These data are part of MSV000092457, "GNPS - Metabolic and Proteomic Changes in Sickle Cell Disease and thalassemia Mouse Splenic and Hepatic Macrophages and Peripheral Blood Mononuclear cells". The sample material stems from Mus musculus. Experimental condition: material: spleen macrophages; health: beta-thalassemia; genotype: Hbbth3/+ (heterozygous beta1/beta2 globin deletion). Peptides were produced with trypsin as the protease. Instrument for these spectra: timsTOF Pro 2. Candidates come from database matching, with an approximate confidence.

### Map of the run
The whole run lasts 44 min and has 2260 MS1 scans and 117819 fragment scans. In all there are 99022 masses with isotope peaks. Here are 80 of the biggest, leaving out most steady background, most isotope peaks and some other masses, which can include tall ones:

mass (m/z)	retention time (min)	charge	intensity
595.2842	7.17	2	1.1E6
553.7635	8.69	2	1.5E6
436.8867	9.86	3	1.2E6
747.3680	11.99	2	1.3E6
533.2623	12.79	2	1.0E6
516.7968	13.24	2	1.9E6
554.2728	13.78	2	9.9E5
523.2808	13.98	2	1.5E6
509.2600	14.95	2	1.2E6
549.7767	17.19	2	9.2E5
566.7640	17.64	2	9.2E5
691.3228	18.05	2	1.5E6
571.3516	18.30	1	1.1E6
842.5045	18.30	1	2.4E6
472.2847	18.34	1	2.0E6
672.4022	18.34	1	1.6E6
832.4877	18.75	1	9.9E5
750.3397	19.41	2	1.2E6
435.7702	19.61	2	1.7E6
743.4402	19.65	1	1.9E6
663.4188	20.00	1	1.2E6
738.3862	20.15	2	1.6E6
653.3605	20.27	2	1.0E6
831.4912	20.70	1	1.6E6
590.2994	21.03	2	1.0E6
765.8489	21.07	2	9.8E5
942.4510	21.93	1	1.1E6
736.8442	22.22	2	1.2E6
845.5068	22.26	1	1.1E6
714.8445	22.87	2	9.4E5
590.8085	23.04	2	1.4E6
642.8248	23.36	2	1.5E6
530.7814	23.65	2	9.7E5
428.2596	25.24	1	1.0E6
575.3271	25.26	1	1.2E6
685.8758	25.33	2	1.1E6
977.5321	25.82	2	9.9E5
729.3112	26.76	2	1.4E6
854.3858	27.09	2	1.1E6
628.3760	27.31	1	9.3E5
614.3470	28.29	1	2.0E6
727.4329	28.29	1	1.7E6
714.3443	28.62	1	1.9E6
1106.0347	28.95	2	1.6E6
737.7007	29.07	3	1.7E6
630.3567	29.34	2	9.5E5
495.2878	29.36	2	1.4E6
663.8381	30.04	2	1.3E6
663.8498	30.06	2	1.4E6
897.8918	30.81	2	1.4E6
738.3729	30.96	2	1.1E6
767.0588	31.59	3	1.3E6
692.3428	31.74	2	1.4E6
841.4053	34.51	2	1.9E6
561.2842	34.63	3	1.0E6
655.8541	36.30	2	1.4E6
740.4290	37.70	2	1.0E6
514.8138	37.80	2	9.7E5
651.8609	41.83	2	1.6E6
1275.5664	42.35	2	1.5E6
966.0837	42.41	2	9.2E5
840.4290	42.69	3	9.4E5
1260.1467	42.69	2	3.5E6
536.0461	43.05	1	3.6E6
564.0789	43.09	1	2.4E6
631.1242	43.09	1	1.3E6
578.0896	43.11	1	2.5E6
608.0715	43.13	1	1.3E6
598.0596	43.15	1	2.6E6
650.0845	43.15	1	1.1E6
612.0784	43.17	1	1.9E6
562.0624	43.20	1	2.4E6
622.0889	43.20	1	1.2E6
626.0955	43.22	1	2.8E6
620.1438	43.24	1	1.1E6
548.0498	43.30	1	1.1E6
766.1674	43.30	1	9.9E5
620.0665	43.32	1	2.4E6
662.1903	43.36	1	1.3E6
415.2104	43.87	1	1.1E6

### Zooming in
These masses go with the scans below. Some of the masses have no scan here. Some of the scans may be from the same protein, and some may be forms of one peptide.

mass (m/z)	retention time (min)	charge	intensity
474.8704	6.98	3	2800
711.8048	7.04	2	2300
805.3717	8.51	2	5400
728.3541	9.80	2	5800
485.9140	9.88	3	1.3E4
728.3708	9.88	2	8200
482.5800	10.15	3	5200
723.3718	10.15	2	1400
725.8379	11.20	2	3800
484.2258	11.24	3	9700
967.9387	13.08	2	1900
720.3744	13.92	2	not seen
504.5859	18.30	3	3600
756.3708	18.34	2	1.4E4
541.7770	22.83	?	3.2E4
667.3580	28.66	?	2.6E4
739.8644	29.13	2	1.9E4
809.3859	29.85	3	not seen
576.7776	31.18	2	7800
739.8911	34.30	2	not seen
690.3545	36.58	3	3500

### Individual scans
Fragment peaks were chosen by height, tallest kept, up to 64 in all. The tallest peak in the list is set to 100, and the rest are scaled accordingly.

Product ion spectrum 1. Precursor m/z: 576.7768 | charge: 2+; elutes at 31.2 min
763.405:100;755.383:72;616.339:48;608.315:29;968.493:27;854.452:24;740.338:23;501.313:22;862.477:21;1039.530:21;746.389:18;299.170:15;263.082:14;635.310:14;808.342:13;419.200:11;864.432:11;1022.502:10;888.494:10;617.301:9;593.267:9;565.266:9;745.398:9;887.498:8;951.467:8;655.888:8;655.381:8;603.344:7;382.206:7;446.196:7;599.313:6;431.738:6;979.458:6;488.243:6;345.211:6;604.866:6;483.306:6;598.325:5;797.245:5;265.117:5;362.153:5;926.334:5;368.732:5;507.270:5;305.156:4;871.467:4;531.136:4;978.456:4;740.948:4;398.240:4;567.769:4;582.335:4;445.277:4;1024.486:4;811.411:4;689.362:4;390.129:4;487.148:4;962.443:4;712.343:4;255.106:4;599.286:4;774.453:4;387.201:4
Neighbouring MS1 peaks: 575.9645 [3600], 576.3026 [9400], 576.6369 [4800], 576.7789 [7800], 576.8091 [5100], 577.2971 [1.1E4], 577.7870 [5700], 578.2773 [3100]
Likeliest peptide: C(pyrocam)FVFDRPTK 75%
Protein: Guanylate-binding protein 7 (Gbp7, Q91Z40), if the peptide is right
Peak labels: a2 (263.082), y3 (345.211), a3 (362.153), y6++ (382.206), internal FDR (419.200), y7++ (431.738), y4-H2O (483.306), y4 (501.313), prec-H2O++ (567.769), y5-H2O (598.325), y5-NH3 (599.313), y5 (616.339), y6-H2O (745.398), y6-NH3 (746.389), y6 (763.405), b6 (808.342), y7 (862.477)

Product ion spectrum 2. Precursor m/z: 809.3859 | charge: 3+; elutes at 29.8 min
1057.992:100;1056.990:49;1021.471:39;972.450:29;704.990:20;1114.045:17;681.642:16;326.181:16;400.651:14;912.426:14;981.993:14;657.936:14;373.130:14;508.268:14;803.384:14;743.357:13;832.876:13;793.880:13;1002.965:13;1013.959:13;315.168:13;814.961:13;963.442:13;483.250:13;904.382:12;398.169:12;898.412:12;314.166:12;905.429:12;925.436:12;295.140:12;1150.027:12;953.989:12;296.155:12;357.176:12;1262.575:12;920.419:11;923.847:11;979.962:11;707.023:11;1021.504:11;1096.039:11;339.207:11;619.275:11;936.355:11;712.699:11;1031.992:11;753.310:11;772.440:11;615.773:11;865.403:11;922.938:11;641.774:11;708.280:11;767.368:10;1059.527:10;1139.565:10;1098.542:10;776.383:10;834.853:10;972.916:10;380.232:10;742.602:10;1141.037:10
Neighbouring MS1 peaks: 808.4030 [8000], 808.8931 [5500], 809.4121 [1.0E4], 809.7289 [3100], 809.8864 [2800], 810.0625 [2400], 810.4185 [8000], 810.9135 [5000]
Likeliest peptide: EAIAVFMEHSFKDENQQFQK 90%
Protein: Guanylate-binding protein 7 (Gbp7, Q91Z40)
Peak labels: b3-H2O (296.155), b3 (314.166), prec-H2O+++ (803.384), y13++ (832.876), y14++ (898.412), y15-NH3++ (963.442), b17++ (1002.965), y16++ (1021.471), y17++ (1056.990), b11 (1262.575)

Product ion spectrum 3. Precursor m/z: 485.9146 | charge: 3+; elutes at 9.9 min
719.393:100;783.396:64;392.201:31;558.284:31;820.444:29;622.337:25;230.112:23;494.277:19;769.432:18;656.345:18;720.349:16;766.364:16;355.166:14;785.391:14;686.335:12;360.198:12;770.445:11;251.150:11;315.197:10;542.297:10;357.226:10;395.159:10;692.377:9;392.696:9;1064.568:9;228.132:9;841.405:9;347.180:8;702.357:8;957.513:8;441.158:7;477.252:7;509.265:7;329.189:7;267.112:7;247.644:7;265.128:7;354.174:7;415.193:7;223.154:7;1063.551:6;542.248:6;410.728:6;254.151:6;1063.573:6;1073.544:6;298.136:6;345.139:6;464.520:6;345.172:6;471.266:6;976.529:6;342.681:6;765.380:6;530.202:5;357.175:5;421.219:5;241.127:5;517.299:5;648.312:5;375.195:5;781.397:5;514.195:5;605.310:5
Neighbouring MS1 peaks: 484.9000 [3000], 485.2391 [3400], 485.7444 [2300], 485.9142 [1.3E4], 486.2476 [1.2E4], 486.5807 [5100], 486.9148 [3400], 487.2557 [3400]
Likeliest peptide: TQVSGVTPQHM(ox)VR 90%
Protein: Interferon-stimulated gene 20 kDa protein (Isg20, Q9JL16)
Peak labels: b2 (230.112), y3-CH4SO (357.226), y6-CH4SO++ (360.198), y6++ (392.201), y3 (421.219), b10-H2O++ (509.265), y4 (558.284), y11-NH3++ (605.310), y5-CH4SO (622.337), y5 (686.335), y6-CH4SO (719.393), y6-NH3 (766.364), y6 (783.396), y7-CH4SO (820.444), y9-CH4SO (976.529)

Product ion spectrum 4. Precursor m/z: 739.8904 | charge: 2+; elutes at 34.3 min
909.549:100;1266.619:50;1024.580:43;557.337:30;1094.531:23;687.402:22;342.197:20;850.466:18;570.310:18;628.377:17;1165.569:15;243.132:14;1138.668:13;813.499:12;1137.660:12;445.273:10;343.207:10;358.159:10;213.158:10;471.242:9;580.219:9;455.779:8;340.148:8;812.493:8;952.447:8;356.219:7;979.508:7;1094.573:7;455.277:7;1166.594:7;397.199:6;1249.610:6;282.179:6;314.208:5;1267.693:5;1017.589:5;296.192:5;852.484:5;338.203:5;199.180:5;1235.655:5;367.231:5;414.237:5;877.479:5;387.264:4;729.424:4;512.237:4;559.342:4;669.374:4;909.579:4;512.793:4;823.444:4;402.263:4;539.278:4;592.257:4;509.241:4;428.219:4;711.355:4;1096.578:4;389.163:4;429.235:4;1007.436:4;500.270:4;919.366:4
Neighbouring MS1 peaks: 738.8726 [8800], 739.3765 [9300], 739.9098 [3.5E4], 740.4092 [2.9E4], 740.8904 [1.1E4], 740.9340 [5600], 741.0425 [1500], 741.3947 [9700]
Likeliest peptide: VITADEYLENALK 99%
Protein: Guanylate-binding protein 7 (Gbp7, Q91Z40)
Peak labels: b2 (213.158), b3 (314.208), b4-H2O (367.231), y4 (445.273), b5 (500.270), y6 (687.402), y7 (850.466), y8 (979.508), y9 (1094.531), y10 (1165.569), y11 (1266.619)
Likely co-fragmented peptide: VLELDPALAPVVSR [z=2] - y5 (557.337), b5 (570.310), y6 (628.377), y8 (812.493), y9 (909.549), y10 (1024.580), y11 (1137.660)

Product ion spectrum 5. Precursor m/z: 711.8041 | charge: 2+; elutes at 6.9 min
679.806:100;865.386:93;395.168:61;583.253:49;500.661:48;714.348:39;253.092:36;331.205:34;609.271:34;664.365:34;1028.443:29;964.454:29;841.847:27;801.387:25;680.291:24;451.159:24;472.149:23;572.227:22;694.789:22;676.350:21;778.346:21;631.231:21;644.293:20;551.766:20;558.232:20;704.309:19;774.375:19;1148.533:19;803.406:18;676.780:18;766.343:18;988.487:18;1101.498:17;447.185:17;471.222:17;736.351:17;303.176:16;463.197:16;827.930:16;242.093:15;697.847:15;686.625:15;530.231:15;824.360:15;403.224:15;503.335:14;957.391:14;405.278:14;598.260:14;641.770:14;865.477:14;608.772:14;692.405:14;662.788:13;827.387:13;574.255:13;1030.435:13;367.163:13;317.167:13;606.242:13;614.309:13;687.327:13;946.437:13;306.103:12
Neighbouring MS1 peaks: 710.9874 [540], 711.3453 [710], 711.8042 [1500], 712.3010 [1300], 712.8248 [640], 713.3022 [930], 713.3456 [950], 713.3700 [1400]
Likeliest peptide: AADHYSEQM(ox)AQR 90%
Protein: Guanylate-binding protein 7 (Gbp7, Q91Z40) (or a close relative)
Peak labels: y2 (303.176), b4 (395.168), a5 (530.231), b5 (558.232), y9-H2O++ (574.255), y9++ (583.253), prec-CH4SO++ (679.806), y6-CH4SO (714.348), y6 (778.346), y7-CH4SO (801.387), y7 (865.386), y8 (1028.443), y9-CH4SO (1101.498)

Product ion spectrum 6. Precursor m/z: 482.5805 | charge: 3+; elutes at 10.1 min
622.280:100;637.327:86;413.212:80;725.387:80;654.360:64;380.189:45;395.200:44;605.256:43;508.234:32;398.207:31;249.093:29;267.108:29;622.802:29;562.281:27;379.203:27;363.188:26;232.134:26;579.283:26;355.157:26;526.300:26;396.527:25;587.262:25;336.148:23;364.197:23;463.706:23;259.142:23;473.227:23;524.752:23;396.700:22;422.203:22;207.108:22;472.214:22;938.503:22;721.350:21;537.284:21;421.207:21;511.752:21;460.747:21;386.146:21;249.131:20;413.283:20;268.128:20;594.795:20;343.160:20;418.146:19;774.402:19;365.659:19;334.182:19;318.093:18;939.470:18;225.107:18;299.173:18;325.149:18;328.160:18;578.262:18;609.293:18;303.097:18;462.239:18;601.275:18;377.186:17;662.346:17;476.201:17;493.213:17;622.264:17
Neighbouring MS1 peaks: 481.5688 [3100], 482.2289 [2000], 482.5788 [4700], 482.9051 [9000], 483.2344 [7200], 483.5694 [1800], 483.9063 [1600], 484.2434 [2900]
Likeliest peptide: SYKENVAQLHEK 99%
Protein: Guanylate-binding protein 7 (Gbp7, Q91Z40)
Peak labels: y3++ (207.108), internal VAQ (299.173), internal ENV-H2O (325.149), internal ENV (343.160), b3 (379.203), internal LHE (380.189), y3-H2O (395.200), b7++ (396.700), y3 (413.212), internal YKE (421.207), y8-H2O++ (460.747), b4 (508.234), y4 (526.300), b5-NH3 (605.256), b5 (622.280), y5-NH3 (637.327), y5 (654.360), b6 (721.350), y6 (725.387), y8 (938.503)

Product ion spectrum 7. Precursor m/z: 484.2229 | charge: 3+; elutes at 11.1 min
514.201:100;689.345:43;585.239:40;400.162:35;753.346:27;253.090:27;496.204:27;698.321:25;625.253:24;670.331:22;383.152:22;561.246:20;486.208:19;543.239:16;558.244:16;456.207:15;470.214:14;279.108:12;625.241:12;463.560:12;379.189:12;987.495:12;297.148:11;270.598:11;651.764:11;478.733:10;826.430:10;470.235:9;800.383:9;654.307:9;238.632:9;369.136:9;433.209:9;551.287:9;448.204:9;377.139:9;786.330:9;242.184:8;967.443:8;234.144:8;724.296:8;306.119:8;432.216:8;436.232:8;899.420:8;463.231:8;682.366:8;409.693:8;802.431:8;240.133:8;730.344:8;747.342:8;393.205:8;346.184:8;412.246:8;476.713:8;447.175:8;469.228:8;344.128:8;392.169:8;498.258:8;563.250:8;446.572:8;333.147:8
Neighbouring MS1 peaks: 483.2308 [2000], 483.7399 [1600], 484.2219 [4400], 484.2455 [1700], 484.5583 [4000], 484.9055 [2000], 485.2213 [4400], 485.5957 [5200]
Likeliest peptide: HDFNALKEDM(ox)SK 99%
Protein: Interferon-stimulated gene 20 kDa protein (Isg20, Q9JL16)
Peak labels: y2 (234.144), b2 (253.090), b3 (400.162), y8++ (469.228), a4 (486.208), y4 (496.204), b4 (514.201), y5-CH4SO (561.246), b5 (585.239), y5 (625.253), a6 (670.331), y6-CH4SO (689.345), b6 (698.321), y6 (753.346), y7-CH4SO (802.431), b7 (826.430)

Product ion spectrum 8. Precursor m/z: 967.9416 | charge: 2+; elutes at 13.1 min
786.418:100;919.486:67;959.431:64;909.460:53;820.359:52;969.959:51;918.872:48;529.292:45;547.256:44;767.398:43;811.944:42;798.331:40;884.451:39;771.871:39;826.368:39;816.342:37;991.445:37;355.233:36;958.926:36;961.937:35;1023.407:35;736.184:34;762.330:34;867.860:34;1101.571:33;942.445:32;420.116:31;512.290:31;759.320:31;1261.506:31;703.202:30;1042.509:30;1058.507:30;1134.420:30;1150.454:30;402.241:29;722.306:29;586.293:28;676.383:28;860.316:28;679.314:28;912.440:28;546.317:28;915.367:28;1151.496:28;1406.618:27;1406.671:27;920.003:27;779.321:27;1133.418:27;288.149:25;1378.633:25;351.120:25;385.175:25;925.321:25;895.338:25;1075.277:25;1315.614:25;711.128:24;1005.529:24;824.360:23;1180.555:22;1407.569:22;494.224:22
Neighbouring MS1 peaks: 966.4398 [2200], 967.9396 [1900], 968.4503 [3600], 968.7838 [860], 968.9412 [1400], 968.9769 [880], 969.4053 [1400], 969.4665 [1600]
Likeliest peptide: SLSLQQQQQDGDNGDSSK 90%
Protein: Ubiquitin carboxyl-terminal hydrolase 47 (Usp47, Q8BY87)
Peak labels: b3 (288.149), b5 (529.292), y7 (722.306), y14-NH3++ (759.320), b7-H2O (767.398), y8 (779.321), y15++ (824.360), y16++ (867.860), prec-H2O++ (958.926), prec-NH3++ (959.431), y11-NH3 (1133.418), y11-NH3 13C (1134.420), y11 (1150.454), y12-NH3 (1261.506)

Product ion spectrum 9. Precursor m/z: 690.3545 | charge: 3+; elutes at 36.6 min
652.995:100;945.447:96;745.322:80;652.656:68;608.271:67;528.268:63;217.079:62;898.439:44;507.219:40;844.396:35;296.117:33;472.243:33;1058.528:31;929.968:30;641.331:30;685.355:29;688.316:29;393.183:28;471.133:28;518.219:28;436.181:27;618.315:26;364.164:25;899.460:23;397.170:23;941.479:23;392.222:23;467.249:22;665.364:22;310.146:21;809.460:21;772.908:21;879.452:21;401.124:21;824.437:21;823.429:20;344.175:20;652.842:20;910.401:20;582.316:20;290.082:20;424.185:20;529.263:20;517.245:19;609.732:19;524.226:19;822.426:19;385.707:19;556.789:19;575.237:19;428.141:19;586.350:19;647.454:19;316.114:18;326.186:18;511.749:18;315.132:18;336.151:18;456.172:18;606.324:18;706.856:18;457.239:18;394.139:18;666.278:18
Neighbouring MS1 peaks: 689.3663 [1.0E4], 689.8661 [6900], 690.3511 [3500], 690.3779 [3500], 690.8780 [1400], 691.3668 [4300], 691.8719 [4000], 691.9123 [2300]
Likeliest peptide: LPTDTLQELLTVHTAC(cam)EK 99%
Protein: Guanylate-binding protein 7 (Gbp7, Q91Z40)
Peak labels: y6-H2O++ (364.164), y3 (436.181), internal TLQE (472.243), y4 (507.219), b5 (528.268), y5 (608.271), y6 (745.322), b14-H2O++ (772.908), y7 (844.396), y15++ (879.452), b8 (898.439), y16++ (929.968), y8 (945.447), y9 (1058.528)

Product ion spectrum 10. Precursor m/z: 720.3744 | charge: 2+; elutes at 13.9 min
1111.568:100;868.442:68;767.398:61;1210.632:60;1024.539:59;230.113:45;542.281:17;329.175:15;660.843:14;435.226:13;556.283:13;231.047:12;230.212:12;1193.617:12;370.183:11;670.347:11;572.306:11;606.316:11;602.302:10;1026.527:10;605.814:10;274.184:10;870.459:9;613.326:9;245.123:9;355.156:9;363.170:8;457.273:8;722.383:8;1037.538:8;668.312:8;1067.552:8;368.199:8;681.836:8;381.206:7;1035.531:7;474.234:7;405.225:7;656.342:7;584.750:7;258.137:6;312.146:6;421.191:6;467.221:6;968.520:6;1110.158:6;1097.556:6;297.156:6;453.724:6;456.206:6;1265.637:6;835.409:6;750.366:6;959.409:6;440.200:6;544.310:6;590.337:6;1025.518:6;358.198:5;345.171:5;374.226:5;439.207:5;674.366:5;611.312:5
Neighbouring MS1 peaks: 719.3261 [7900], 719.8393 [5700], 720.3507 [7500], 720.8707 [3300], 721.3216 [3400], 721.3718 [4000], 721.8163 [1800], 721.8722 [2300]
Relative to scan 3, this peptide measures about 15.99 Da lighter. The peaks in common include that scan's b2. Moved by the same mass: scan 3's y3 to 405.225, y5 to 670.347, y6 to 767.398.
Likeliest peptide: TQVSGVTPQHMVR 99%
Protein: Interferon-stimulated gene 20 kDa protein (Isg20, Q9JL16)
Peak labels: b2 (230.113), y2 (274.184), y3 (405.225), b5-NH3 (456.206), y4 (542.281), a6 (544.310), y10++ (556.283), b6 (572.306), y11++ (605.814), y11++ 13C (606.316), y12-H2O++ (660.843), y5 (670.347), y6-NH3 (750.366), y6 (767.398), y7 (868.442), y9 (1024.539), b10 (1035.531), y10 (1111.568), y11-NH3 (1193.617), y11 (1210.632), b12 (1265.637)

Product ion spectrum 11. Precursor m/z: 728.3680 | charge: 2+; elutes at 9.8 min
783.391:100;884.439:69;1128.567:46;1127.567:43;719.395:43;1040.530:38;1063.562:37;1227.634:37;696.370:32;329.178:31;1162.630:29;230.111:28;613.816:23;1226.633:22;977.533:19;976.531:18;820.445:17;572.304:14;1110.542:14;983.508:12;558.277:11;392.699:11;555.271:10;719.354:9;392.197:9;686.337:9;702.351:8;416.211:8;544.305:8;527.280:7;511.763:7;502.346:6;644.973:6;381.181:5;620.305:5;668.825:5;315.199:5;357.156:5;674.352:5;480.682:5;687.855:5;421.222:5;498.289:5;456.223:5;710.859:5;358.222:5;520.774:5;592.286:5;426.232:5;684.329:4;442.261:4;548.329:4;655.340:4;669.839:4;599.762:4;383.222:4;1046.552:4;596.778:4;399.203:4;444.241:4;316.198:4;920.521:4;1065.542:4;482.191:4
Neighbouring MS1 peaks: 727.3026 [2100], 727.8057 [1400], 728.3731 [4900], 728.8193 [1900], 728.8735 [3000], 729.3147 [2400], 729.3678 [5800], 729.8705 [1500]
The same neutral mass as scan 3, at another charge and at about the same time. Recurring here: that scan's b2, y3, y4, y5, y6 and y6++.
Likeliest peptide: TQVSGVTPQHM(ox)VR 99%
Protein: Interferon-stimulated gene 20 kDa protein (Isg20, Q9JL16)
Peak labels: b2 (230.111), b3 (329.178), y6++ (392.197), b4 (416.211), y3 (421.222), internal VTPQ (426.232), y9-H2O++ (511.763), y9++ (520.774), a6 (544.305), b6-NH3 (555.271), y4 (558.277), b6 (572.304), y11++ (613.816), b7-H2O (655.340), y5 (686.337), prec-CH4SO++ (696.370), prec-H2O++ (719.354), y6-CH4SO (719.395), y6 (783.391), y7-CH4SO (820.445), y7 (884.439), y9-CH4SO (976.531), y9-CH4SO 13C (977.533), y8 (983.508), y9 (1040.530), y10-CH4SO (1063.562), y10-NH3 (1110.542), y10 (1127.567), y10 13C (1128.567), y11-CH4SO (1162.630), y11 (1226.633)

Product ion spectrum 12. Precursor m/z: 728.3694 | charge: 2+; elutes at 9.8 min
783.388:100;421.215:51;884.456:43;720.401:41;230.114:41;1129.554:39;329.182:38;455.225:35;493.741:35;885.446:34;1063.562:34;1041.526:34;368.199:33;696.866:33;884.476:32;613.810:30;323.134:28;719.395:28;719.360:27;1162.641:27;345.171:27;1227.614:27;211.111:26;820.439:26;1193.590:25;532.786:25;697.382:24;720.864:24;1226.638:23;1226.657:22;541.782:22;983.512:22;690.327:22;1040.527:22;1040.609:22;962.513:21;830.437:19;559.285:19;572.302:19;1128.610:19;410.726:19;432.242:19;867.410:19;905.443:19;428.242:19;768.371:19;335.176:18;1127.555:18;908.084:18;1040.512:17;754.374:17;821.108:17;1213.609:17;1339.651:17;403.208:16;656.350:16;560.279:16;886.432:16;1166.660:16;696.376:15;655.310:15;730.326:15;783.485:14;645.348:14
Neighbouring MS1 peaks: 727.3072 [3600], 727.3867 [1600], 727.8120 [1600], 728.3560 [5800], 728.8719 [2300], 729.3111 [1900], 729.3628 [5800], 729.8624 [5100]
The same neutral mass as scan 3, at another charge and at about the same time. Recurring here: scan 3's b2, y3 and y6.
Likeliest peptide: TQVSGVTPQHM(ox)VR 99%
Protein: Interferon-stimulated gene 20 kDa protein (Isg20, Q9JL16)
Peak labels: b2 (230.114), b3 (329.182), y3-H2O (403.208), y3 (421.215), b5-H2O (455.225), b6 (572.302), y11++ (613.810), prec-CH4SO++ (696.376), prec-H2O++ (719.360), y6-CH4SO (719.395), y6 (783.388), y7-CH4SO (820.439), y7-NH3 (867.410), y7 (884.456), y8 (983.512), y9 (1040.527), y10-CH4SO (1063.562), y10 (1127.555), y11 (1226.638)

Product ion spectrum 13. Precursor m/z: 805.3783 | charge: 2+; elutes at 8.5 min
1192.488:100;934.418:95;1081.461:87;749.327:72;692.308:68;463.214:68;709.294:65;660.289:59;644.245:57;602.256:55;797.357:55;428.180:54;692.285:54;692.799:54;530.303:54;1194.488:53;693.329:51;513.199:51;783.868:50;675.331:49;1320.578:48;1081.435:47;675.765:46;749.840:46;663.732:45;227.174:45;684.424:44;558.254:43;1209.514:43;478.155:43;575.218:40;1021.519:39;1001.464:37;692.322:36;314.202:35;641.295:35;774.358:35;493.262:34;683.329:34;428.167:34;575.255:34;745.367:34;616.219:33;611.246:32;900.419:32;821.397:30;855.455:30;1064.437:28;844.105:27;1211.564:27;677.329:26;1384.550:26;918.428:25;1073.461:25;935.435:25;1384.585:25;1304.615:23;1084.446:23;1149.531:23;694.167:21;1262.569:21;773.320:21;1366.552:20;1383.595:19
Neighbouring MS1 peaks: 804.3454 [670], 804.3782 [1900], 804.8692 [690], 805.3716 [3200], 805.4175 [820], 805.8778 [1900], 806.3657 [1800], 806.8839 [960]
Likeliest peptide: ILSSQM(ox)NQTQNSDK 99%
Protein: Guanylate-binding protein 7 (Gbp7, Q91Z40)
Peak labels: b2 (227.174), b3 (314.202), y4 (463.214), y12-CH4SO++ (660.289), y12++ (692.285), y6 (692.322), b8-H2O (900.419), b8 (918.428), y8 (934.418), b9-H2O (1001.464), y9-NH3 (1064.437), y9 (1081.461), y10-NH3 (1192.488), y10 (1209.514), y12-NH3 (1366.552), y12 (1383.595)

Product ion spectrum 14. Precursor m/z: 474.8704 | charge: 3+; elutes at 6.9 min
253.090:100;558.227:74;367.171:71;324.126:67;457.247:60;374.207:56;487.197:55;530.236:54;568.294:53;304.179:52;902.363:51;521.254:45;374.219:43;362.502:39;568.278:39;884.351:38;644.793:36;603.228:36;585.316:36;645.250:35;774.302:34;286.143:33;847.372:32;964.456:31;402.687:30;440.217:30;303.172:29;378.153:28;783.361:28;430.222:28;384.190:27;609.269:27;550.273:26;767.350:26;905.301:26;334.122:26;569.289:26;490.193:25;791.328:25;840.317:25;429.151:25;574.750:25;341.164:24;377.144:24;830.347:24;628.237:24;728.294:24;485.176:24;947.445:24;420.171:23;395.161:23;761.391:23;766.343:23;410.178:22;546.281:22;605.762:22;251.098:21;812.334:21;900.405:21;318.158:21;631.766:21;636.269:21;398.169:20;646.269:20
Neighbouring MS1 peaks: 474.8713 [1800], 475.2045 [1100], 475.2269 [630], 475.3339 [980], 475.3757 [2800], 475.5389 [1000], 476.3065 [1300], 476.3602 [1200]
Same neutral mass as scan 5, in a different charge state and at about the same time. Recurring here: that scan's b4, b5 and y2.
Likeliest peptide: AADHYSEQM(ox)AQR 99%
Protein: Guanylate-binding protein 7 (Gbp7, Q91Z40) (or a close relative)
Peak labels: y2 (303.172), internal ADH (324.126), a4 (367.171), y3 (374.219), b4 (395.161), y4-CH4SO (457.247), y4 (521.254), a5 (530.236), b5 (558.227), y9-NH3++ (574.750), y10-H2O++ (631.766), b6 (645.250), b7 (774.302), y7-H2O (847.372), b8-H2O (884.351), b8 (902.363)

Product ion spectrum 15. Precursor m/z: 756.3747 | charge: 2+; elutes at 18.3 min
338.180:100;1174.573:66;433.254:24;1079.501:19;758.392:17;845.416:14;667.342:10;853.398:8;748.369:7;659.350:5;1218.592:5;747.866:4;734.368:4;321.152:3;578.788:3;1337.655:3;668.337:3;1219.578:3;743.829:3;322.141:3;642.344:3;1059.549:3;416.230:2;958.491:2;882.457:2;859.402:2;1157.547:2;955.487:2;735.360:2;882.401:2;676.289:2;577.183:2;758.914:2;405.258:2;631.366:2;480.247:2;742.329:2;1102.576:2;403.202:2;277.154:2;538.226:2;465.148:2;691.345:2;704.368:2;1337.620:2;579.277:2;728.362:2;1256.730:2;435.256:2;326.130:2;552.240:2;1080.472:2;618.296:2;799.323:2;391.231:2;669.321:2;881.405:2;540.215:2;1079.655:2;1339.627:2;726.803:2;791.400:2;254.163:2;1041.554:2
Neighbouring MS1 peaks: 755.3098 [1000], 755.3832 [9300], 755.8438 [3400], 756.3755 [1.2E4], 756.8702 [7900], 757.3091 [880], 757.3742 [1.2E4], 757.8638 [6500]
Likeliest peptide: YIRPEGEITDYR 99%
Protein: Interferon-stimulated gene 20 kDa protein (Isg20, Q9JL16)
Peak labels: b2 (277.154), y2-NH3 (321.152), y2 (338.180), a3 (405.258), b3-NH3 (416.230), b3 (433.254), b10-H2O++ (578.788), b10-NH3++ (579.277), y10++ (618.296), b5 (659.350), y5 (667.342), b11++ (669.321), prec-NH3++ (747.866), b7 (845.416), y7 (853.398), b8 (958.491), b9-H2O (1041.554), b9 (1059.549), y9 (1079.501), b10-NH3 (1157.547), b10 (1174.573), y10-NH3 (1218.592), b11 (1337.620)

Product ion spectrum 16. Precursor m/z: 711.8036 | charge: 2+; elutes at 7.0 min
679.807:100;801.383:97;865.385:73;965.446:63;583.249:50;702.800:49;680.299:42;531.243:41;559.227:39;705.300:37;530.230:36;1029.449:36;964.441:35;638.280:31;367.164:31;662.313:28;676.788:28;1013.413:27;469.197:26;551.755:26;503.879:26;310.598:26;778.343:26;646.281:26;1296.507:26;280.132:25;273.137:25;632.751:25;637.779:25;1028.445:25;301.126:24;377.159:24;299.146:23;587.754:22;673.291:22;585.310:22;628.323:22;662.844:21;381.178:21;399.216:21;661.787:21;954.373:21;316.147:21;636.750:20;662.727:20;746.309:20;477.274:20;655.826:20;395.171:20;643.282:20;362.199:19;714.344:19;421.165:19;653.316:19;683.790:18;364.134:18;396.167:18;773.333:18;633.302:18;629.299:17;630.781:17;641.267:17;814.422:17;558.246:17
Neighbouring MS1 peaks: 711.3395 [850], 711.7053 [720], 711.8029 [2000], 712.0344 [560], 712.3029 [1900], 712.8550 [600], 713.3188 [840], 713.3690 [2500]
The same precursor as scan 5 and at about the same time. Shared peaks include scan 5's b4, y6, y7, y8 and y9++.
Likeliest peptide: AADHYSEQM(ox)AQR 90%
Protein: Guanylate-binding protein 7 (Gbp7, Q91Z40) (or a close relative)
Peak labels: b4-H2O (377.159), b4 (395.171), y9++ (583.249), y5-CH4SO (585.310), prec-CH4SO++ (679.807), prec-H2O++ (702.800), y6 (778.343), y7-CH4SO (801.383), y7 (865.385), y8-CH4SO (964.441), y8 (1028.445)

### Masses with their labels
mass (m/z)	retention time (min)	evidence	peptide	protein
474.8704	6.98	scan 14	AADHYSEQM(ox)AQR	Gbp7 (or a close relative)
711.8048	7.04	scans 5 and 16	AADHYSEQM(ox)AQR	Gbp7 (or a close relative)
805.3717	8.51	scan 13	ILSSQM(ox)NQTQNSDK	Gbp7
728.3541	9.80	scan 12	TQVSGVTPQHM(ox)VR	Isg20
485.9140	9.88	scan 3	TQVSGVTPQHM(ox)VR	Isg20
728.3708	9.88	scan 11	TQVSGVTPQHM(ox)VR	Isg20
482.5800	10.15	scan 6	SYKENVAQLHEK	Gbp7
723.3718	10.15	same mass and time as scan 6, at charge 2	SYKENVAQLHEK	Gbp7
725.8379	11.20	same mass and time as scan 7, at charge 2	HDFNALKEDM(ox)SK	Isg20
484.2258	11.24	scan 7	HDFNALKEDM(ox)SK	Isg20
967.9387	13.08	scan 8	SLSLQQQQQDGDNGDSSK	Usp47
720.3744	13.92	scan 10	TQVSGVTPQHMVR	Isg20
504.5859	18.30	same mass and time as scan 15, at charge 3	YIRPEGEITDYR	Isg20
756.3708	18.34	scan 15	YIRPEGEITDYR	Isg20
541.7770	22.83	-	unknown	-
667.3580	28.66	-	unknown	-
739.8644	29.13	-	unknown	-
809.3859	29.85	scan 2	EAIAVFMEHSFKDENQQFQK	Gbp7
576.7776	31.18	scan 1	C(pyrocam)FVFDRPTK (uncertain)	Gbp7, if the peptide is right
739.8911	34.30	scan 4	VITADEYLENALK	Gbp7
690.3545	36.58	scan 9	LPTDTLQELLTVHTAC(cam)EK	Gbp7

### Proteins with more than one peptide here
- Scans 2, 4, 5, 6, 9, 13, 14 and 16: 6 peptides of Guanylate-binding protein 7 (Gbp7, Q91Z40). These scans cover residues 193-205, 330-341, 344-381, 522-533 and 621-634 of its 638 residues. 1 of the peptides could also come from a close relative. Scan 1 may belong here too.
- Scans 3, 7, 10, 11, 12 and 15: 3 peptides of Interferon-stimulated gene 20 kDa protein (Isg20, Q9JL16). These scans cover residues 42-66 and 93-104 of its 300 residues.